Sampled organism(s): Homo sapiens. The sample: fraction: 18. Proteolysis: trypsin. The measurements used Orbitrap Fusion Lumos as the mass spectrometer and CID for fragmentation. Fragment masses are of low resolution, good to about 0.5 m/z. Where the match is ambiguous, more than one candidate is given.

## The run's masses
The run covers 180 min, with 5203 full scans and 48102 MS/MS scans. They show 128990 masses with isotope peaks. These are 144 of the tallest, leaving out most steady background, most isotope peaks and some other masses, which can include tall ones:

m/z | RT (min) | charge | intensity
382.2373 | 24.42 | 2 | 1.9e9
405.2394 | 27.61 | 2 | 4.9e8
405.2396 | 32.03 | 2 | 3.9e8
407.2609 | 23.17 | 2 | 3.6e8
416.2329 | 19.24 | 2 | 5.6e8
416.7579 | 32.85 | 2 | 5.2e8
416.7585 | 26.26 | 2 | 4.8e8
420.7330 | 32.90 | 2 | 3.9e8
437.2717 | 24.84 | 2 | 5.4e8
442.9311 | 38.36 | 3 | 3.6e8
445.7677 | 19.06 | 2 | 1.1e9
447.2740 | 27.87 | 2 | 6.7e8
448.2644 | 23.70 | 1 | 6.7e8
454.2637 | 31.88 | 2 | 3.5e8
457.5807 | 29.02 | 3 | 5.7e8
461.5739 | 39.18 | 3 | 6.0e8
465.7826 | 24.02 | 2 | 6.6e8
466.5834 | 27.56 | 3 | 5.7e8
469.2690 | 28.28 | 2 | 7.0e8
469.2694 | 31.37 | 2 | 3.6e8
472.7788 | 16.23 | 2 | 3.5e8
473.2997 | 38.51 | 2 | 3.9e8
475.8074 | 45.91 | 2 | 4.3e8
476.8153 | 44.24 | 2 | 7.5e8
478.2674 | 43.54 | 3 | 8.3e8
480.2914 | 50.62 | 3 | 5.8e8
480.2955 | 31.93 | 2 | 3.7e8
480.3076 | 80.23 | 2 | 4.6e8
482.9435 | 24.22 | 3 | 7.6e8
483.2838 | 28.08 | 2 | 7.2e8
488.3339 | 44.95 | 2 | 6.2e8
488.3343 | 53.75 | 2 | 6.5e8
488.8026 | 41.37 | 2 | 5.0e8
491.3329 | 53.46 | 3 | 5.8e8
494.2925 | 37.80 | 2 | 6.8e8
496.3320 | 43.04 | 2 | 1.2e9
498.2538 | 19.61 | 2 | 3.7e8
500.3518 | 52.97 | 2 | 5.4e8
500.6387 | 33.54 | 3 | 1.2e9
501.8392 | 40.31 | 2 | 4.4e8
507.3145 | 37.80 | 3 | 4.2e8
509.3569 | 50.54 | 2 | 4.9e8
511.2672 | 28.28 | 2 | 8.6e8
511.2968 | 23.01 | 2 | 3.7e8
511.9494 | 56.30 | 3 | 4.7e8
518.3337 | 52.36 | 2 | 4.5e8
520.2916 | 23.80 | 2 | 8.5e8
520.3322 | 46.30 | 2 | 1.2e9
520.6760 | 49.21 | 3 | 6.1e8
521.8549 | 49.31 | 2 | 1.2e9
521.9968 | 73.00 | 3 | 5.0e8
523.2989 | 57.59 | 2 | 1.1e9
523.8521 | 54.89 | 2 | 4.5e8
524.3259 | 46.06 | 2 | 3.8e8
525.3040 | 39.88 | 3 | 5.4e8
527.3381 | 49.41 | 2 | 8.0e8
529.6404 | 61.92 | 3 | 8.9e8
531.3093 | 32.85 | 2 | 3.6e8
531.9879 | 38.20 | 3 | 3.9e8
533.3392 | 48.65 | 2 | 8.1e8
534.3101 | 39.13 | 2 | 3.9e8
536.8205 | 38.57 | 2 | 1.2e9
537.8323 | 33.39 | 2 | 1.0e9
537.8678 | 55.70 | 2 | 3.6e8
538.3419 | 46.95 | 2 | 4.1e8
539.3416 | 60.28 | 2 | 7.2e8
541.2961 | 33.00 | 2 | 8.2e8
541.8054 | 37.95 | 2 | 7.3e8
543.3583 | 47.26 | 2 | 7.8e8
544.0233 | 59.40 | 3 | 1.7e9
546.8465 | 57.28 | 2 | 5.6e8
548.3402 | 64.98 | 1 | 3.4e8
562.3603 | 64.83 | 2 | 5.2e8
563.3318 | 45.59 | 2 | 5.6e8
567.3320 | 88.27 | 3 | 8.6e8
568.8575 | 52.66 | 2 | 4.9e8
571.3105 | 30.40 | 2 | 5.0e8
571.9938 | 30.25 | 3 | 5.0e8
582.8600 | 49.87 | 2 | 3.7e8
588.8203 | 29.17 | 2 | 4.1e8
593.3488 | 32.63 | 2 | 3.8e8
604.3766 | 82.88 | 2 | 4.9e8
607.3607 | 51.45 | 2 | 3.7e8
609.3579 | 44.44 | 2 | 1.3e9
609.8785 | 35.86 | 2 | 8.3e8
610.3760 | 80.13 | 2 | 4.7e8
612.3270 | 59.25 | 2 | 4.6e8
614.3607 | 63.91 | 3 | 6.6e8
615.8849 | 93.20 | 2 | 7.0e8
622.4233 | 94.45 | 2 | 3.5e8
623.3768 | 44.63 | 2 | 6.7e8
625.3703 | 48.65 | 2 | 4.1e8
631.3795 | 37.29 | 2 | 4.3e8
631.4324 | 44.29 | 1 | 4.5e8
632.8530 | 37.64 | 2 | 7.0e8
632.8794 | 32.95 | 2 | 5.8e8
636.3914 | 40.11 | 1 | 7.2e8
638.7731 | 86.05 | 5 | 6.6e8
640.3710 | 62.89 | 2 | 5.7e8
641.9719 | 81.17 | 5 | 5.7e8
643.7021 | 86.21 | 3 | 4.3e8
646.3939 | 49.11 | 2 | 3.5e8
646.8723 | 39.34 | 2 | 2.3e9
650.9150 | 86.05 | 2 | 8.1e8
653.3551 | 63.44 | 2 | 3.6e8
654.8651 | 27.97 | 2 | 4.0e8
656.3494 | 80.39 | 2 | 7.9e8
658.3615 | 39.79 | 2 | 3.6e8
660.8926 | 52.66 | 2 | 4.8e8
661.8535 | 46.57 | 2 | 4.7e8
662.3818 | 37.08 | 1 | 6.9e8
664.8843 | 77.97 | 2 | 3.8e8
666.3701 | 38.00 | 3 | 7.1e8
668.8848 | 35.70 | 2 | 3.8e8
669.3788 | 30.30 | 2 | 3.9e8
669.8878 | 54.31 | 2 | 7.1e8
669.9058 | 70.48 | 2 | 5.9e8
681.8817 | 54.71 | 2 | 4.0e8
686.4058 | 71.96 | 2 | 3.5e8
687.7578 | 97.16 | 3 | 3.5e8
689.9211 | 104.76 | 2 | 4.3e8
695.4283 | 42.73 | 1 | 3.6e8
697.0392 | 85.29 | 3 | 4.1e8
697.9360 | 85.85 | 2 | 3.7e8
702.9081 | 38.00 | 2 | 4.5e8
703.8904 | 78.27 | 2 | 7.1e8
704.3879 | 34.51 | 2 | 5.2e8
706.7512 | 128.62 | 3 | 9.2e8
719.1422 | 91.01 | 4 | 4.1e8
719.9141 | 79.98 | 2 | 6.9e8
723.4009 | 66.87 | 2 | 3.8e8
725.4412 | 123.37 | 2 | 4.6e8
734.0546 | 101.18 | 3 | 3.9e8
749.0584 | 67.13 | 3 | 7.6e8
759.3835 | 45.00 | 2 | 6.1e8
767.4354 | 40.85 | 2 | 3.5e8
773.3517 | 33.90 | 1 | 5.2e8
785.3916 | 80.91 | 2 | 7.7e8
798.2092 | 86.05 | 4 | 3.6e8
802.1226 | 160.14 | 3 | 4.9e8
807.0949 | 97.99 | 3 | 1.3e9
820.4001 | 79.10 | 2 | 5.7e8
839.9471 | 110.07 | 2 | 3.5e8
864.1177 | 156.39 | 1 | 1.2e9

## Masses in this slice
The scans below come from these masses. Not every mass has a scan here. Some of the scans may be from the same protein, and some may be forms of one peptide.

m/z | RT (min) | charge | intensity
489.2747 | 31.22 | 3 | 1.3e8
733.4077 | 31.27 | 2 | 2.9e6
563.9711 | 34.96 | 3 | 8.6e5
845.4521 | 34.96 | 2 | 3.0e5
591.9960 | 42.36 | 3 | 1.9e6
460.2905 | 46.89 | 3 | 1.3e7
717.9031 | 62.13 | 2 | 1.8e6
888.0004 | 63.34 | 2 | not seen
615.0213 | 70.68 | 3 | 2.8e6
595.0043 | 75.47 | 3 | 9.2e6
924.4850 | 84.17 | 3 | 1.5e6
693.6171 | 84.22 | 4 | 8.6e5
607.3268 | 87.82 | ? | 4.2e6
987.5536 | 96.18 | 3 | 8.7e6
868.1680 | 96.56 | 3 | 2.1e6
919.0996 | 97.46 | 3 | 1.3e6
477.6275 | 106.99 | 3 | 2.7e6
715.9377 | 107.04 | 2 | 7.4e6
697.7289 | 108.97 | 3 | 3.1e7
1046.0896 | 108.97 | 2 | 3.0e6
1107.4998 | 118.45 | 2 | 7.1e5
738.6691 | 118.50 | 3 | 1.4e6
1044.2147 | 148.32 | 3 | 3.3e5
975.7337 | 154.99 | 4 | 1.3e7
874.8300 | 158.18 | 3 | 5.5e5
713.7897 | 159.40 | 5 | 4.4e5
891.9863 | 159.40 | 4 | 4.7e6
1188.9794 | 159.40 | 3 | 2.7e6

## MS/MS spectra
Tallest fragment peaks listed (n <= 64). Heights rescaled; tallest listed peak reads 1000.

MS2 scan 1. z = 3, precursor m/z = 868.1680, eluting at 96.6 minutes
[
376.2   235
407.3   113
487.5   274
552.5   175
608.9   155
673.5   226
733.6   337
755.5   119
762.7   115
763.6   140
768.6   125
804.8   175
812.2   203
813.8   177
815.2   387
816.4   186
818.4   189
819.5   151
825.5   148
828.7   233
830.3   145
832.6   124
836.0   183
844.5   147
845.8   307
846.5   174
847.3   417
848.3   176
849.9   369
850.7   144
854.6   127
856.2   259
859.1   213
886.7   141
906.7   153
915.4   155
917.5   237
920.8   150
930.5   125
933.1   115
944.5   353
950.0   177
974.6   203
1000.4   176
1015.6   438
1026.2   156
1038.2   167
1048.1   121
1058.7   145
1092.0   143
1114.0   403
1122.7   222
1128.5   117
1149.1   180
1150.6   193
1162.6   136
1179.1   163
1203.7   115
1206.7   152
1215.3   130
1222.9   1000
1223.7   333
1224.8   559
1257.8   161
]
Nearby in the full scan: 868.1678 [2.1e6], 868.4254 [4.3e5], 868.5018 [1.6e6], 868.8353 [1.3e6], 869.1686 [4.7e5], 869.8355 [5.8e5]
Explained peaks: y1 +K[TMT6plex] (376.2), y2 +K[TMT6plex] (733.6), y4 +LQ (974.6), y5++ +E (552.5), y7++ +EL (673.5), y10++ +ALE (830.3), y11++ +L (886.7), y14++ +QES (1058.7), y15++ +Q (1122.7), b6 (944.5), b7 +A (1015.6), b8 +L (1128.5), b9 +E (1257.8), b12++ +ELE (815.2), y3-NH3 (844.5), b15++ or y15-H2O++ (1114.0)
Putative peptide: [TMT6plex]-EQQESLALEELELQK[TMT6plex]K[TMT6plex]
Reliability: 99%

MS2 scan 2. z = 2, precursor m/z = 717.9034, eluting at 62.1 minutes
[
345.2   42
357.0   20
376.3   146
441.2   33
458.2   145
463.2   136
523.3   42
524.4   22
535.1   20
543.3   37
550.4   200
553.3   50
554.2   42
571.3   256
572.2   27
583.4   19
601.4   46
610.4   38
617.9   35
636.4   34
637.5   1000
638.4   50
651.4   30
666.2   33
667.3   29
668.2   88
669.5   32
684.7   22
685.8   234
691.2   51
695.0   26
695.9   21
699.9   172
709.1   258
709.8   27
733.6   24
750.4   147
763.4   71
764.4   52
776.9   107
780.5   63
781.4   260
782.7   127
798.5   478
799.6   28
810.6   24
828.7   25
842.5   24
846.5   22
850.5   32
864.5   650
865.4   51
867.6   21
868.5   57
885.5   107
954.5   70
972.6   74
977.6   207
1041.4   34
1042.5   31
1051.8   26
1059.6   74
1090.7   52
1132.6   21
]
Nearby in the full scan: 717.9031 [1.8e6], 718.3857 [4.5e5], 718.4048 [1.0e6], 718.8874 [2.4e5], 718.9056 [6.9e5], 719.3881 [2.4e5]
Explained peaks: y1 +K[TMT6plex] (376.3), y2 +S (463.2), y3 +S (550.4), y4 +S (637.5), y5 +I (750.4), y6 +N (864.5), y7 +I (977.6), y8 +L (1090.7), y9++ +E (610.4), b3 +TNE (345.2), b4 +L (458.2), b5 +I (571.3), b7 +NI (798.5), b8 +S (885.5), b9 +S (972.6), b10 +S (1059.6), y6-H2O (846.5), b4-NH3 (441.2), b5-H2O (553.3), b7-H2O (780.5), b7-NH3 (781.4), b8-NH3 (868.5), b9-H2O (954.5), a5 (543.3), prec-H2O++ (709.1), b5 13C (572.2), y4 13C (638.4), b7 13C (799.6), y6 13C (865.4)
Putative peptide: TNELINISSSK[TMT6plex]
Reliability: 99%

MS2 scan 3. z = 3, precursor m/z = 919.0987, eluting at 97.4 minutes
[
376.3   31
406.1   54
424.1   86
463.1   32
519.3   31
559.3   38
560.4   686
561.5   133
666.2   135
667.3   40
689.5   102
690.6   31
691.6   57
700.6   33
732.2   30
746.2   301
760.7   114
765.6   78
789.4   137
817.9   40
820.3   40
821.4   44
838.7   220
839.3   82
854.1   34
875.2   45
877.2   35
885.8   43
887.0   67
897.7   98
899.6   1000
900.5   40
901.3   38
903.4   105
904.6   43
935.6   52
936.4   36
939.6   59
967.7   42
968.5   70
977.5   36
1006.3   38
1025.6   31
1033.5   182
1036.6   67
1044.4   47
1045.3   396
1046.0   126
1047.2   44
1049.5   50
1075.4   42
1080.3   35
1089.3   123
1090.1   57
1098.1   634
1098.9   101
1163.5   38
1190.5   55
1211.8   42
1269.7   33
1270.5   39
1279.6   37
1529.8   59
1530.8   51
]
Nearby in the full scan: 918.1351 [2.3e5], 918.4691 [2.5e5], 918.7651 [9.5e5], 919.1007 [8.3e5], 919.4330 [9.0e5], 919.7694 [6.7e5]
Explained peaks: y1 +K[TMT6plex] (376.3), y3 +PS (560.4), y4 +E (689.5), y5 +M (820.3), y6 +D (935.6), y7 +N (1049.5), y9++ +K[TMT6plex]L (760.7), y10++ +D (817.9), y11++ +N (875.2), y12++ +E (939.6), y14++ +PN (1045.3), b12++ (854.1), b14++ +ND (968.5), b16++ +ME (1098.1), b18++ +PS (1190.5), b6-H2O (746.2), y4 13C (690.6)
Putative peptide: C[Carbamidomethyl]VFEMPNENDK[TMT6plex]LNDMEPSK[TMT6plex]
Reliability: 90%

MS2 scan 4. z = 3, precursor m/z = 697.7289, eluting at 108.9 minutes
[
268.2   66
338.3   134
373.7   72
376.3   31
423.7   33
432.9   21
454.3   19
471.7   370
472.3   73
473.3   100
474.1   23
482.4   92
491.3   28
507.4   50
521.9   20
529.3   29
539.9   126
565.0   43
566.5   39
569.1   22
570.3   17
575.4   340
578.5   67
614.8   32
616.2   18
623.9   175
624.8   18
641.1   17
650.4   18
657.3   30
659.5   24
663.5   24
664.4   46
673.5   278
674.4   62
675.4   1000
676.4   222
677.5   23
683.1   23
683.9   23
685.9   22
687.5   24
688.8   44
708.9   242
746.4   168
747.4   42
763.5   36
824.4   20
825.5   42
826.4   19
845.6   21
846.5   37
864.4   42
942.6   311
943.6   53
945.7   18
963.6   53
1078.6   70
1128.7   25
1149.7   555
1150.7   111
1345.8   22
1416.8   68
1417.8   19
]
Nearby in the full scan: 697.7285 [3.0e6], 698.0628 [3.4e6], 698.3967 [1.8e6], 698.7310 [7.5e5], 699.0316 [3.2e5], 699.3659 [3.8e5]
Explained peaks: y1 +K[TMT6plex] (376.3), y2 +D (491.3), y4 +PS (675.4), y4++ (338.3), y5 +A (746.4), y5++ (373.7), y6 +V (845.6), y7 +P (942.6), y7++ (471.7), y8++ +A (507.4), y9 +D (1128.7), y9++ (565.0), b3 +[TMT6plex]-LSV (529.3), b5 +FS (763.5), b6 +T (864.4), b7 +V (963.6), b7++ (482.4), b8 +D (1078.6), b8++ (539.9), b9 +A (1149.7), b9++ (575.4), b10++ +P (623.9), b11 +V (1345.8), b11++ (673.5), b12 +A (1416.8), y2-H2O (473.3), y4-H2O (657.3), b6-H2O (846.5), b9-H2O++ (566.5), y2-H2O 13C (474.1), y5 13C (747.4), y7 13C (943.6), b9 13C (1150.7), b12 13C (1417.8)
Putative peptide: [TMT6plex]-LSVFSTVDAPVAPSDK[TMT6plex]
Reliability: 99%

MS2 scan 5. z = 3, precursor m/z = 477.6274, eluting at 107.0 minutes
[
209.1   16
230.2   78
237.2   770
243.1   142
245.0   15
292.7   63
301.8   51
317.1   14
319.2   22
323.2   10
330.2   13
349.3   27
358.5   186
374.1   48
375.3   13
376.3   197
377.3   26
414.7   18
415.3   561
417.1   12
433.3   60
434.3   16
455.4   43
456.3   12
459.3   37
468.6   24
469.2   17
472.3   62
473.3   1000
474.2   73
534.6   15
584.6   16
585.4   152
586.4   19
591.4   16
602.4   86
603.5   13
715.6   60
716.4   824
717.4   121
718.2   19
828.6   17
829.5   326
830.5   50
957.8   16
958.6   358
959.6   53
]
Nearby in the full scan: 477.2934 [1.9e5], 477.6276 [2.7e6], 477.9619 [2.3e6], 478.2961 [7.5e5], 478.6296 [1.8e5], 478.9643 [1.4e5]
Explained peaks: y1 +K[TMT6plex] (376.3), y2 +P (473.3), y2++ (237.2), y3 +E (602.4), y3++ (301.8), y4 +L (715.6), y4++ (358.5), b2 +[TMT6plex]-LE (472.3), b3 +I (585.4), b4 +M (716.4), b5 +L (829.5), b5++ (415.3), b6 +E (958.6), y2-H2O (455.4), y4-H2O++ (349.3), y1 13C (377.3), y2-H2O 13C (456.3), y2 13C (474.2), b3 13C (586.4), y3 13C (603.5), b4 13C (717.4), b5 13C (830.5)
Putative peptide: [TMT6plex]-LEIMLEPK[TMT6plex]
Reliability: 90%
Other candidates: [TMT6plex]-DEQINLLK[TMT6plex] 5%
The evidence is split between these peptides.

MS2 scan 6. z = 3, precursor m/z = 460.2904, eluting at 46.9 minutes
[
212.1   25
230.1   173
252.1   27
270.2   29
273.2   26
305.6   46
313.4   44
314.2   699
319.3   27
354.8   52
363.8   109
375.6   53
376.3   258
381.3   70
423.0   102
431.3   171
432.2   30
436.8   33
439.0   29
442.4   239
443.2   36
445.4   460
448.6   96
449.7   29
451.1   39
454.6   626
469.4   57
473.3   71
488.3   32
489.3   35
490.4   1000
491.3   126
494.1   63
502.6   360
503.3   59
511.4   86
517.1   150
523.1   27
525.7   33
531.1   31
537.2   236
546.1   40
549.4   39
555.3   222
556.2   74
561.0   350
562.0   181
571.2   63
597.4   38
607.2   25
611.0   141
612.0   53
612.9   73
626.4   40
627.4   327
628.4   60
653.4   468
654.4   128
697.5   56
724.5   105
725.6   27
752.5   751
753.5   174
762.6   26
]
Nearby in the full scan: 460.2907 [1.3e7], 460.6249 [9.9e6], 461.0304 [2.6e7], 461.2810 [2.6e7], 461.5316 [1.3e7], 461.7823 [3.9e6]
Explained peaks: y1 +K[TMT6plex] (376.3), y2 +N (490.4), y3 +H (627.4), y3++ (314.2), y4++ +V (363.8), y6++ +PN (469.4), b2 +[TMT6plex]-VI (442.4), b4 +PN (653.4), b5 +V (752.5), b6++ +H (445.4), b7++ +N (502.6), y2-NH3 (473.3), a3 (511.4), prec-H2O+++ (454.6), b2 13C (443.2), y2 13C (491.3), y3 13C (628.4), b4 13C (654.4), b5 13C (753.5)
Putative peptide: [TMT6plex]-VIPNVHNK[TMT6plex]
Reliability: 99%

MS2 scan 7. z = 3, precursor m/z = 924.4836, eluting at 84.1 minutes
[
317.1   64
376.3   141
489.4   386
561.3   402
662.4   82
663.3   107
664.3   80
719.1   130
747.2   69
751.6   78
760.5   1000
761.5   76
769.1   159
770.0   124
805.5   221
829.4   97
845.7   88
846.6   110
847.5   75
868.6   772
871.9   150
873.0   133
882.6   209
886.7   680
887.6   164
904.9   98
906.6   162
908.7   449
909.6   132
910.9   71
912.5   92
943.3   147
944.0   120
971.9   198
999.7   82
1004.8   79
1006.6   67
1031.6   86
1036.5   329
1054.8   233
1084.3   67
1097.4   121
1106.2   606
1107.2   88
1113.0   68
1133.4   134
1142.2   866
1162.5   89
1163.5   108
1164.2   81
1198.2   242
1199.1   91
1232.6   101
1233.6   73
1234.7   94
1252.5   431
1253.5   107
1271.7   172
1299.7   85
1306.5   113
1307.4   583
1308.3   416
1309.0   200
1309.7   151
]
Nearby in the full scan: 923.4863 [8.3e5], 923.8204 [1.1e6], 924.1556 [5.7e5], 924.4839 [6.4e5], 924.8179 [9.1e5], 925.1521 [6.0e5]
Explained peaks: y1 +K[TMT6plex] (376.3), y2 +L (489.4), y5 +PQD (829.4), y7 +LG (999.7), y9++ +K[TMT6plex]Y (760.5), y11++ +TD (868.6), y16++ (1106.2), y17++ +D (1163.5), b1 +[TMT6plex]-S (317.1), b3 +ED (561.3), b8 (1036.5), b10 +TD (1252.5), b11++ +K[TMT6plex] (805.5), b14++ +YLG (971.9), b17++ +PQD (1142.2), y9-H2O++ (751.6), y6 or b12++ (886.7), b10 13C (1253.5)
Putative peptide: [TMT6plex]-SEDAMTGDTDK[TMT6plex]YLGPQDLK[TMT6plex]
Reliability: 99%

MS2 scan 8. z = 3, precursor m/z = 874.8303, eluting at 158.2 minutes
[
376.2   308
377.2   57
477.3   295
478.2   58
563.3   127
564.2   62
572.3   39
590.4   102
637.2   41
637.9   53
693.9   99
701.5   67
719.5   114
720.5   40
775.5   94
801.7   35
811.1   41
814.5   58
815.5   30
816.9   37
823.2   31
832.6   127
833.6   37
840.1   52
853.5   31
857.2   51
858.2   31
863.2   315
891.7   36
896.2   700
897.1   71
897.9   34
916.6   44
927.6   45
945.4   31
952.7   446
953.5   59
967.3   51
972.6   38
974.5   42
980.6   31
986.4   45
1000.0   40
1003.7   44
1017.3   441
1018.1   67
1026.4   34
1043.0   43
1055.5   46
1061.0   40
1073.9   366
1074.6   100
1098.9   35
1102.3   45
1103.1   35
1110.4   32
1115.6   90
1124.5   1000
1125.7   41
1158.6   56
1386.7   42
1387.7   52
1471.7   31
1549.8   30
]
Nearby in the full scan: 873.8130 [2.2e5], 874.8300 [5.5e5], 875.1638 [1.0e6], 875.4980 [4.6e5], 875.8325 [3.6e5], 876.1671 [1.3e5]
Explained peaks: y1 +K[TMT6plex] (376.2), y2 +T (477.3), y3 +L (590.4), y4 +E (719.5), y5 +I (832.6), y18++ (1115.6), b3 +[TMT6plex]-YGI (563.3), b7 (974.5), b9 +AL (1158.6), b11 +DI (1386.7), b11++ (693.9), b12 +Y (1549.8), b12++ (775.5), b14++ +QI (896.2), b15++ +I (952.7), b16++ +E (1017.3), b18++ +LT (1124.5), y3-H2O (572.3), y4-H2O (701.5), y5-H2O (814.5), y6-H2O (927.6), b17++ or y7 (1073.9), y1 13C (377.2), y2 13C (478.2), b3 13C (564.2), y4 13C (720.5), y5 13C (833.6)
Putative peptide: [TMT6plex]-YGIPQGEALDIYQIIELTK[TMT6plex]
Reliability: 99%

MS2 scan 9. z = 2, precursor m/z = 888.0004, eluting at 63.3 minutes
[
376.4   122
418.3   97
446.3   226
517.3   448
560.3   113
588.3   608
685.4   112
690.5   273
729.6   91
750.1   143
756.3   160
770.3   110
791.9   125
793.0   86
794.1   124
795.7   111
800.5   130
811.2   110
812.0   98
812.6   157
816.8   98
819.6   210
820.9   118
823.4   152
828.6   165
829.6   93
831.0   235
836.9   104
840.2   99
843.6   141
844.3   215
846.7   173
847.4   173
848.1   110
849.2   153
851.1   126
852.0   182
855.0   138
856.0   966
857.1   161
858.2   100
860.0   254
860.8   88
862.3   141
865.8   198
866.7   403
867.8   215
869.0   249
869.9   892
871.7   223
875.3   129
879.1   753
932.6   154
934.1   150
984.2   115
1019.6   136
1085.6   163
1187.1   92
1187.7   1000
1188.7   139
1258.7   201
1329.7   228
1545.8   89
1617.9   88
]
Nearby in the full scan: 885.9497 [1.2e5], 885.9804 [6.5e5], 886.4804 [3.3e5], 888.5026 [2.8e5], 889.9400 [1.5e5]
Explained peaks: y1 +K[TMT6plex] (376.4), y5 (690.5), y6 +E (819.6), y7 +L (932.6), y8 +S (1019.6), y10 +PA (1187.7), y11 +A (1258.7), y12 +A (1329.7), b2 +[TMT6plex]-SE (446.3), b3 +A (517.3), b4 +A (588.3), b5 +P (685.4), b6 +A (756.3), b7 +S (843.6), b9 +LE (1085.6), a2 (418.3), a4 (560.3), prec-H2O++ (879.1), y10 13C (1188.7)
Putative peptide: [TMT6plex]-SEAAPASLEGGSLK[TMT6plex]
Reliability: 99%

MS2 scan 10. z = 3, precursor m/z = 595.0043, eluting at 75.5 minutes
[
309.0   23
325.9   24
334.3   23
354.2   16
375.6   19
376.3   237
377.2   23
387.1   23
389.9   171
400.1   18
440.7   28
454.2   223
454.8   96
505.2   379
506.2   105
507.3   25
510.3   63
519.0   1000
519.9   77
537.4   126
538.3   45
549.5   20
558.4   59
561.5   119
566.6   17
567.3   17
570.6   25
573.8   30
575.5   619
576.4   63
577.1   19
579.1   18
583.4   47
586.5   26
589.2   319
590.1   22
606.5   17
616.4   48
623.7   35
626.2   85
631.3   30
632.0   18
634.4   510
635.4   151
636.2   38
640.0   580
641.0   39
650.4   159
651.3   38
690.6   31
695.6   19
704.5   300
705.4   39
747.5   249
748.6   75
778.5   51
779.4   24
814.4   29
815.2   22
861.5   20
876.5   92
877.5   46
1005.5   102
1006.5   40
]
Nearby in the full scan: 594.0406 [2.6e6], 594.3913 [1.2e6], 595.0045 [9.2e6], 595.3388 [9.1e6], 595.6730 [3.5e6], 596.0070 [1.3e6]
Explained peaks: y1 +K[TMT6plex] (376.3), y2 +E (505.2), y3 +E (634.4), y4 +L (747.5), y5 +E (876.5), y6 +E (1005.5), b3 +[TMT6plex]-IGH (537.4), b4 +L (650.4), b5 +Q (778.5), b5++ (389.9), b6++ +E (454.2), b7++ +E (519.0), b8++ +L (575.5), b9++ +E (640.0), b10++ +E (704.5), y3-H2O (616.4), prec-H2O+++ (589.2), y1 13C (377.2), y2 13C (506.2), b3 13C (538.3), y3 13C (635.4), b4 13C (651.3), y4 13C (748.6), b5 13C (779.4), y5 13C (877.5), y6 13C (1006.5)
Putative peptide: [TMT6plex]-IGHLQEELEEK[TMT6plex]
Reliability: 99%

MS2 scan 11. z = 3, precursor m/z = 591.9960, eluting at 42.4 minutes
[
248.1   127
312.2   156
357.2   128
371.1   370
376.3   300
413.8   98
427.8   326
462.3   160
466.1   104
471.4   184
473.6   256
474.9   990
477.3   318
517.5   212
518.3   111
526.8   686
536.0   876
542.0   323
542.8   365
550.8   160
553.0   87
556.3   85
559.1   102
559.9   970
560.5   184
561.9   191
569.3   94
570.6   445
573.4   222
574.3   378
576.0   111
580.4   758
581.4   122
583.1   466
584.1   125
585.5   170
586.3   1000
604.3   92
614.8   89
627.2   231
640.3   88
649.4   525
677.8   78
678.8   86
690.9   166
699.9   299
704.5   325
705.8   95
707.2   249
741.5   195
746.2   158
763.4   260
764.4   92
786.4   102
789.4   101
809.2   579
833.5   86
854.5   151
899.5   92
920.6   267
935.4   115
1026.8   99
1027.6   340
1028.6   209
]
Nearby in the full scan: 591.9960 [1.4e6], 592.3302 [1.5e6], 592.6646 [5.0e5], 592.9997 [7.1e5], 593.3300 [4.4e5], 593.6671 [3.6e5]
Explained peaks: y1 +K[TMT6plex] (376.3), y2 +T (477.3), y4 +LN (704.5), y5 +E (833.5), y6 +S (920.6), y7++ +L (517.5), b4 (604.3), b5 +H (741.5), b5++ (371.1), b6 +L (854.5), b6++ (427.8), b7++ +S (471.4), b8++ +E (536.0), b10++ +LN (649.4), b11++ +T (699.9), y3-H2O (573.4), b8-H2O++ (526.8)
Putative peptide: [TMT6plex]-GTESHLSELNTK[TMT6plex]
Reliability: 99%

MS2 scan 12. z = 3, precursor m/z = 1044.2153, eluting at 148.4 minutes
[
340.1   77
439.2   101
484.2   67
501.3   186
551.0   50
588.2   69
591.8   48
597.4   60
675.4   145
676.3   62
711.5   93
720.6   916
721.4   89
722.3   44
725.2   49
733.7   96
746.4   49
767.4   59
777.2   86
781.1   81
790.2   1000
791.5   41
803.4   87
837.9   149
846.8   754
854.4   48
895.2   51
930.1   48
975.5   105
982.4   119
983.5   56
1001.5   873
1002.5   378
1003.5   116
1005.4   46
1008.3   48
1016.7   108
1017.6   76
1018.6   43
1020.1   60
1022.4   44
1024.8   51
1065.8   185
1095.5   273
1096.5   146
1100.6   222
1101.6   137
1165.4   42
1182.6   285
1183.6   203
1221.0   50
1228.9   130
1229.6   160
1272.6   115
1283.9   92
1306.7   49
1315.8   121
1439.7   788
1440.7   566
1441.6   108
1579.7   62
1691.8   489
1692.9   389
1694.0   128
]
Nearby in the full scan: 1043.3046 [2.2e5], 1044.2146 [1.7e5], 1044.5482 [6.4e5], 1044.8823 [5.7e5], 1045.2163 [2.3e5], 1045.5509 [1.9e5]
Explained peaks: y4 (501.3), y5 +S (588.2), y6 +S (675.4), y7 +A (746.4), y8 +G (803.4), y10 +PT (1001.5), y11 +V (1100.6), y11++ (551.0), y12 +E (1229.6), y14 +PL (1439.7), y14++ (720.6), y15++ +I (777.2), y19++ (975.5), b4 (767.4), b5 +S (854.4), b6 +Q (982.4), b7 +L (1095.5), b8++ +S (591.8), b13 (1691.8), b13++ (846.8), b14++ +P (895.2), b17++ +LEV (1065.8), b21++ (1228.9), b22++ +S (1272.6), b23++ +S (1315.8), y4-NH3 (484.2), y14-H2O++ (711.5), b23-H2O++ (1306.7), b8 or y23++ (1182.6), y6 13C (676.3), y10 13C (1002.5), b7 13C (1096.5), y11 13C (1101.6), y14 13C (1440.7), b13 13C (1692.9)
Putative peptide: [TMT6plex]-YSWTSQLSPADLIPLEVPTGASSPTQR
Reliability: 99%

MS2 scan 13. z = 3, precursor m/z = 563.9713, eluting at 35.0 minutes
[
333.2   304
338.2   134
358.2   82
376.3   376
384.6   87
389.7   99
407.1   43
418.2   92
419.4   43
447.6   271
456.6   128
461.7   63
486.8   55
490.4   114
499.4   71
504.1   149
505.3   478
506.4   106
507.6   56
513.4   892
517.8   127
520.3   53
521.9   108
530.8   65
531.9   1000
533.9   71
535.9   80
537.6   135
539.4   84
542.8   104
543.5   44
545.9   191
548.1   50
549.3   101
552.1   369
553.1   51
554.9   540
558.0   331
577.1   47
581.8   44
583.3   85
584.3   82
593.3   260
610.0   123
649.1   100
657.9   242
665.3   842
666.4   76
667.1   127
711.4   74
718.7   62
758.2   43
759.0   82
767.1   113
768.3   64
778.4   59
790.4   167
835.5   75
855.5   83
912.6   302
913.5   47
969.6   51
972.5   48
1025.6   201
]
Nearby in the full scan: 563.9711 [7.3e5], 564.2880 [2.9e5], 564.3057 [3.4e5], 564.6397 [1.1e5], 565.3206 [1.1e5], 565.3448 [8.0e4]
Explained peaks: y1 +K[TMT6plex] (376.3), y2 +E (505.3), y3 +C[Carbamidomethyl] (665.3), y3++ (333.2), y4 +L (778.4), y4++ (389.7), y5 +G (835.5), y5++ (418.2), y7++ +GS (490.4), y10++ +PQQ (667.1), b1 +[TMT6plex]-Q (358.2), b3 +PQ (583.3), b4 +Q (711.4), b5 +G (768.3), b5++ (384.6), b6 +S (855.5), b7 +G (912.6), b8 +L (1025.6), b8++ (513.4), b9++ +C[Carbamidomethyl] (593.3), b10-H2O++ (649.1), b10++ or y10-H2O++ (657.9), prec-H2O+++ (558.0), y2 13C (506.4), y3 13C (666.4), b7 13C (913.5)
Putative peptide: [TMT6plex]-QPQQGSGLC[Carbamidomethyl]EK[TMT6plex]
Reliability: 99%

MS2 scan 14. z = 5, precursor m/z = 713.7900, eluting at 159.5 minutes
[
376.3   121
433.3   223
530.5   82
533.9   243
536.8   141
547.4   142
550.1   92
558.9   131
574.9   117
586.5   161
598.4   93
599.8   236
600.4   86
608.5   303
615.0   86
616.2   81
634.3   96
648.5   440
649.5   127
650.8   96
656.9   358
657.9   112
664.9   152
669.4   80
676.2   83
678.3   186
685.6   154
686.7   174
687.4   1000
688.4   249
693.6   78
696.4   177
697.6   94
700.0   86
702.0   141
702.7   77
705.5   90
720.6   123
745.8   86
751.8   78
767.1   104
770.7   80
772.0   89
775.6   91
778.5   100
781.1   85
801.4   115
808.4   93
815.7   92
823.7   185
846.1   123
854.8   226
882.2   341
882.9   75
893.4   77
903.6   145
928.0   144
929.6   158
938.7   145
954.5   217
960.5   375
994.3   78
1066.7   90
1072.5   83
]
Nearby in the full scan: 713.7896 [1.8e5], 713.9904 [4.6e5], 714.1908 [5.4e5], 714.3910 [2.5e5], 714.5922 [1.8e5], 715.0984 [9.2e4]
Explained peaks: y1 +K[TMT6plex] (376.3), y2 +G (433.3), y3 +N (547.4), y4 +S (634.3), y9++ (608.5), y15++ (960.5), b5 (687.4), b14++ (823.7), b16++ +LV (929.6), b17++ +E (994.3), b4-H2O (598.4), b5-H2O (669.4), b9 or b18-H2O++ (1066.7), b5 13C (688.4)
Putative peptide: [TMT6plex]-VGETAPPNAYTVTDLVEYSIVIQQLSNGK[TMT6plex]
Reliability: 90%

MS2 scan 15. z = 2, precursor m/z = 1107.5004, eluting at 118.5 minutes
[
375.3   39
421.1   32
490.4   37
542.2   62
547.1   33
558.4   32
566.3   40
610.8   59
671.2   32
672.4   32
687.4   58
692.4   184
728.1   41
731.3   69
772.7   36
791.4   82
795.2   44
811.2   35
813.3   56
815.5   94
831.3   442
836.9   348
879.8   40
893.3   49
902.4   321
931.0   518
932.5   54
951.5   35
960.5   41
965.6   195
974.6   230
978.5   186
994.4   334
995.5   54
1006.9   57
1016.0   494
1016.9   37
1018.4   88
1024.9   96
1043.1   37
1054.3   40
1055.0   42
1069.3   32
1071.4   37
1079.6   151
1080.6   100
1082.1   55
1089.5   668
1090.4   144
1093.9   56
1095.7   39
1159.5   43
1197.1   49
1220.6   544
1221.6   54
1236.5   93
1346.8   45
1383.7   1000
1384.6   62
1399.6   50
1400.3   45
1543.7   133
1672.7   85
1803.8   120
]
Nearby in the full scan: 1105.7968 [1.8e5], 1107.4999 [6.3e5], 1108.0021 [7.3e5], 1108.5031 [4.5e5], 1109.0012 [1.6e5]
Explained peaks: y5 (542.2), y6 +E (671.2), y7 +C[Carbamidomethyl] (831.3), y8 +Y (994.4), y10 +EL (1236.5), y11 +Y (1399.6), b3 +[TMT6plex]-VTQ (558.4), b4 +E (687.4), b5 +Q (815.5), b6 +Y (978.5), b8 +EL (1220.6), b9 +Y (1383.7), b10 +C[Carbamidomethyl] (1543.7), b11 +E (1672.7), b12 +M (1803.8), y7-H2O (813.3), b6-H2O (960.5), b7-H2O (1089.5), a7 (1079.6), y8 13C (995.5), b7-H2O 13C (1090.4), b8 13C (1221.6), b9 13C (1384.6)
Putative peptide: [TMT6plex]-VTQEQYELYC[Carbamidomethyl]EMGSTF
Reliability: 99%

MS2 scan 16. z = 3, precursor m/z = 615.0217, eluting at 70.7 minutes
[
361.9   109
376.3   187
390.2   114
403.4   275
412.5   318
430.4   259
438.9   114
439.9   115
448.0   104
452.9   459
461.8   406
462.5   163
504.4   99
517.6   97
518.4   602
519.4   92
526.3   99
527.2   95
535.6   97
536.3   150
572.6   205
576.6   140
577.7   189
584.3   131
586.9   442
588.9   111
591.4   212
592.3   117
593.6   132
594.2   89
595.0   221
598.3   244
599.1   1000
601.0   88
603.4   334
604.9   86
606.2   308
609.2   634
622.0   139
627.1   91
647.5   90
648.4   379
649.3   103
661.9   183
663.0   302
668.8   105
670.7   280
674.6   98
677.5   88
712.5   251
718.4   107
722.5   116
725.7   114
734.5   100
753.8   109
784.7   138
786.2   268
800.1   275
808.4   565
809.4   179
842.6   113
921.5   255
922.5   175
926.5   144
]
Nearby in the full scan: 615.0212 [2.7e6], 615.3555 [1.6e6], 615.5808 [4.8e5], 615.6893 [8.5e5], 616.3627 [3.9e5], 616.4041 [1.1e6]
Explained peaks: y1 +K[TMT6plex] (376.3), y2 +Q (504.4), y3 +S (591.4), y4 +G (648.4), y5 +C[Carbamidomethyl] (808.4), y6 +L (921.5), b4 (722.5), b4++ (361.9), b5++ +T (412.5), b7++ +VL (518.4), b8++ +C[Carbamidomethyl] (598.3), b9++ +G (627.1), b11++ +SQ (734.5), prec-H2O+++ (609.2), y4 13C (649.3), y5 13C (809.4)
Putative peptide: [TMT6plex]-ILEHTVLC[Carbamidomethyl]GSQK[TMT6plex]
Reliability: 99%

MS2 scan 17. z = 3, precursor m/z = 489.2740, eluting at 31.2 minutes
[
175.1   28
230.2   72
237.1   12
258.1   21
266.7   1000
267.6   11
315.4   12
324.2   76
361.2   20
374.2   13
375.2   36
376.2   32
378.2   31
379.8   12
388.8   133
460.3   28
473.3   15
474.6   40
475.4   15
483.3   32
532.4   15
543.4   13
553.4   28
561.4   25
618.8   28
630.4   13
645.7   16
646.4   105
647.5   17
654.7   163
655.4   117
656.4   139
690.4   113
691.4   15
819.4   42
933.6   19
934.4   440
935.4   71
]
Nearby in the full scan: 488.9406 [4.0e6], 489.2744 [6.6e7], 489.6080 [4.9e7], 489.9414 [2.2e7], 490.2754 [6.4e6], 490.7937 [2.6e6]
Explained peaks: y1 +R (175.1), y2 +K[TMT6plex] (532.4), y2++ (266.7), y3++ +D (324.2), y4++ +E (388.8), b3 +[TMT6plex]-M[Oxidation]LA (561.4), b4 +E (690.4), b5 +E (819.4), b6 +D (934.4), b7++ +K[TMT6plex] (646.4), prec-H2O+++ (483.3), b4 13C (691.4), b6 13C (935.4)
Putative peptide: [TMT6plex]-M[Oxidation]LAEEDK[TMT6plex]R
Reliability: 99%

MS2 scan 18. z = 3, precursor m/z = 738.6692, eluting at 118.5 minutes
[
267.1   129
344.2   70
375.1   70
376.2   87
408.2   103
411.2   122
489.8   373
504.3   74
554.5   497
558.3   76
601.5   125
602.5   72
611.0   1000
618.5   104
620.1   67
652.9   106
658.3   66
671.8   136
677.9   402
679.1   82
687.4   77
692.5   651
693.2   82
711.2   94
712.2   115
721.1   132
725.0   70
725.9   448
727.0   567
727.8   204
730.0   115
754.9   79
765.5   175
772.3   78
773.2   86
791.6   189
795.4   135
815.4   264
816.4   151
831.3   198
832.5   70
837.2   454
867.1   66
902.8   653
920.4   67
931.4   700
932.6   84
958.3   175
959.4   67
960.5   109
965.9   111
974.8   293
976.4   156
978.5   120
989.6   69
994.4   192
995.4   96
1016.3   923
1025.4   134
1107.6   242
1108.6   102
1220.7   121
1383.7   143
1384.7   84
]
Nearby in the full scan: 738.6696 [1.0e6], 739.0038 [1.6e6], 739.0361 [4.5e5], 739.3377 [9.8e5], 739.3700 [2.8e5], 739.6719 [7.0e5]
Same neutral mass as scan 15, at another charge and at about the same time. Recurring here: scan 15's b3, b4, b5, b6, b8, b9, y7 and y8.
Explained peaks: y2 +TF (267.1), y4 +GS (411.2), y7 +C[Carbamidomethyl]EM (831.3), y8 +Y (994.4), b3 +[TMT6plex]-VTQ (558.3), b4 +E (687.4), b4++ (344.2), b5 +Q (815.4), b5++ (408.2), b6 +Y (978.5), b6++ (489.8), b7 +E (1107.6), b8 +L (1220.7), b8++ (611.0), b9 +Y (1383.7), b9++ (692.5), b10++ +C[Carbamidomethyl] (772.3), b11++ +E (837.2), b12++ +M (902.8), b13++ +G (931.4), b14++ +S (974.8), b15++ +T (1025.4), y8-H2O (976.4), b6-H2O (960.5), b15-H2O++ (1016.3), b5 13C (816.4), y8 13C (995.4), b7 13C (1108.6), b9 13C (1384.7)
Putative peptide: [TMT6plex]-VTQEQYELYC[Carbamidomethyl]EMGSTF
Reliability: 90%

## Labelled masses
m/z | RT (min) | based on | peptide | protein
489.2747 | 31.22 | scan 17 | [TMT6plex]-M[Oxidation]LAEEDK[TMT6plex]R | GOLGA4
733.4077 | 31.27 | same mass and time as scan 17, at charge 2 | [TMT6plex]-M[Oxidation]LAEEDK[TMT6plex]R | GOLGA4
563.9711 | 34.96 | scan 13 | [TMT6plex]-QPQQGSGLC[Carbamidomethyl]EK[TMT6plex] | SSH1
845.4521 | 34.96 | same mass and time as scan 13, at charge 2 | [TMT6plex]-QPQQGSGLC[Carbamidomethyl]EK[TMT6plex] | SSH1
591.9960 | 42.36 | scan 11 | [TMT6plex]-GTESHLSELNTK[TMT6plex] | GOLGA4
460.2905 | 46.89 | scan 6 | [TMT6plex]-VIPNVHNK[TMT6plex] | PATJ
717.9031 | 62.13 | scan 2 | TNELINISSSK[TMT6plex] | GOLGA4
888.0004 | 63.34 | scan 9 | [TMT6plex]-SEAAPASLEGGSLK[TMT6plex] | SSH1
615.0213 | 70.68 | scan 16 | [TMT6plex]-ILEHTVLC[Carbamidomethyl]GSQK[TMT6plex] | PITRM1
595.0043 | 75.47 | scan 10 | [TMT6plex]-IGHLQEELEEK[TMT6plex] | GOLGA4
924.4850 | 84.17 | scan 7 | [TMT6plex]-SEDAMTGDTDK[TMT6plex]YLGPQDLK[TMT6plex] | ANK3 (or a close relative)
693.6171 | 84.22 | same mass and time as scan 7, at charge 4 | [TMT6plex]-SEDAMTGDTDK[TMT6plex]YLGPQDLK[TMT6plex] | ANK3 (or a close relative)
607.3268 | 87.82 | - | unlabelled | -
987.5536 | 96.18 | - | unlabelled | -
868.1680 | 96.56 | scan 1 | [TMT6plex]-EQQESLALEELELQK[TMT6plex]K[TMT6plex] | GOLGA4
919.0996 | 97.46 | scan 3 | C[Carbamidomethyl]VFEMPNENDK[TMT6plex]LNDMEPSK[TMT6plex] | VAPA
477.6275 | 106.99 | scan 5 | [TMT6plex]-LEIMLEPK[TMT6plex] | SLC6A15
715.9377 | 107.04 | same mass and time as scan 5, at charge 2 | [TMT6plex]-LEIMLEPK[TMT6plex] | SLC6A15
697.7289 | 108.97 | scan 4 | [TMT6plex]-LSVFSTVDAPVAPSDK[TMT6plex] | PITRM1
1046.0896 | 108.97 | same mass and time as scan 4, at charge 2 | [TMT6plex]-LSVFSTVDAPVAPSDK[TMT6plex] | PITRM1
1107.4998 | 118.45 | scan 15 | [TMT6plex]-VTQEQYELYC[Carbamidomethyl]EMGSTF | CBLB (or a close relative)
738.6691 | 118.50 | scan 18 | [TMT6plex]-VTQEQYELYC[Carbamidomethyl]EMGSTF | CBLB (or a close relative)
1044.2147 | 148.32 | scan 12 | [TMT6plex]-YSWTSQLSPADLIPLEVPTGASSPTQR | POLG
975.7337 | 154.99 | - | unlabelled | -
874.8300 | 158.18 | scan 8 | [TMT6plex]-YGIPQGEALDIYQIIELTK[TMT6plex] | POLG
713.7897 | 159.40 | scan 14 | [TMT6plex]-VGETAPPNAYTVTDLVEYSIVIQQLSNGK[TMT6plex] | DDOST
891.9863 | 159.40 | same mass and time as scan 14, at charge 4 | [TMT6plex]-VGETAPPNAYTVTDLVEYSIVIQQLSNGK[TMT6plex] | DDOST
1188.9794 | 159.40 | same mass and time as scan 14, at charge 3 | [TMT6plex]-VGETAPPNAYTVTDLVEYSIVIQQLSNGK[TMT6plex] | DDOST

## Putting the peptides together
- Scans 1, 2, 10, 11 and 17: 5 peptides of Golgin subfamily A member 4 (GOLGA4, Q13439). These scans cover residues 530-545, 1162-1169, 1232-1242, 1669-1680 and 1794-1804 of its 2230 residues.
- Scans 4 and 16: 2 peptides of Presequence protease, mitochondrial (PITRM1, Q5JRX3). These scans cover residues 105-116 and 957-972 of its 1037 residues.
- Scans 8 and 12: 2 peptides of DNA polymerase subunit gamma-1 (POLG, P54098). These scans cover residues 233-259 and 1210-1228 of its 1239 residues.
- Scans 9 and 13: 2 peptides of Protein phosphatase Slingshot homolog 1 (SSH1, Q8WYL5). These scans cover residues 556-566 and 883-896 of its 1049 residues.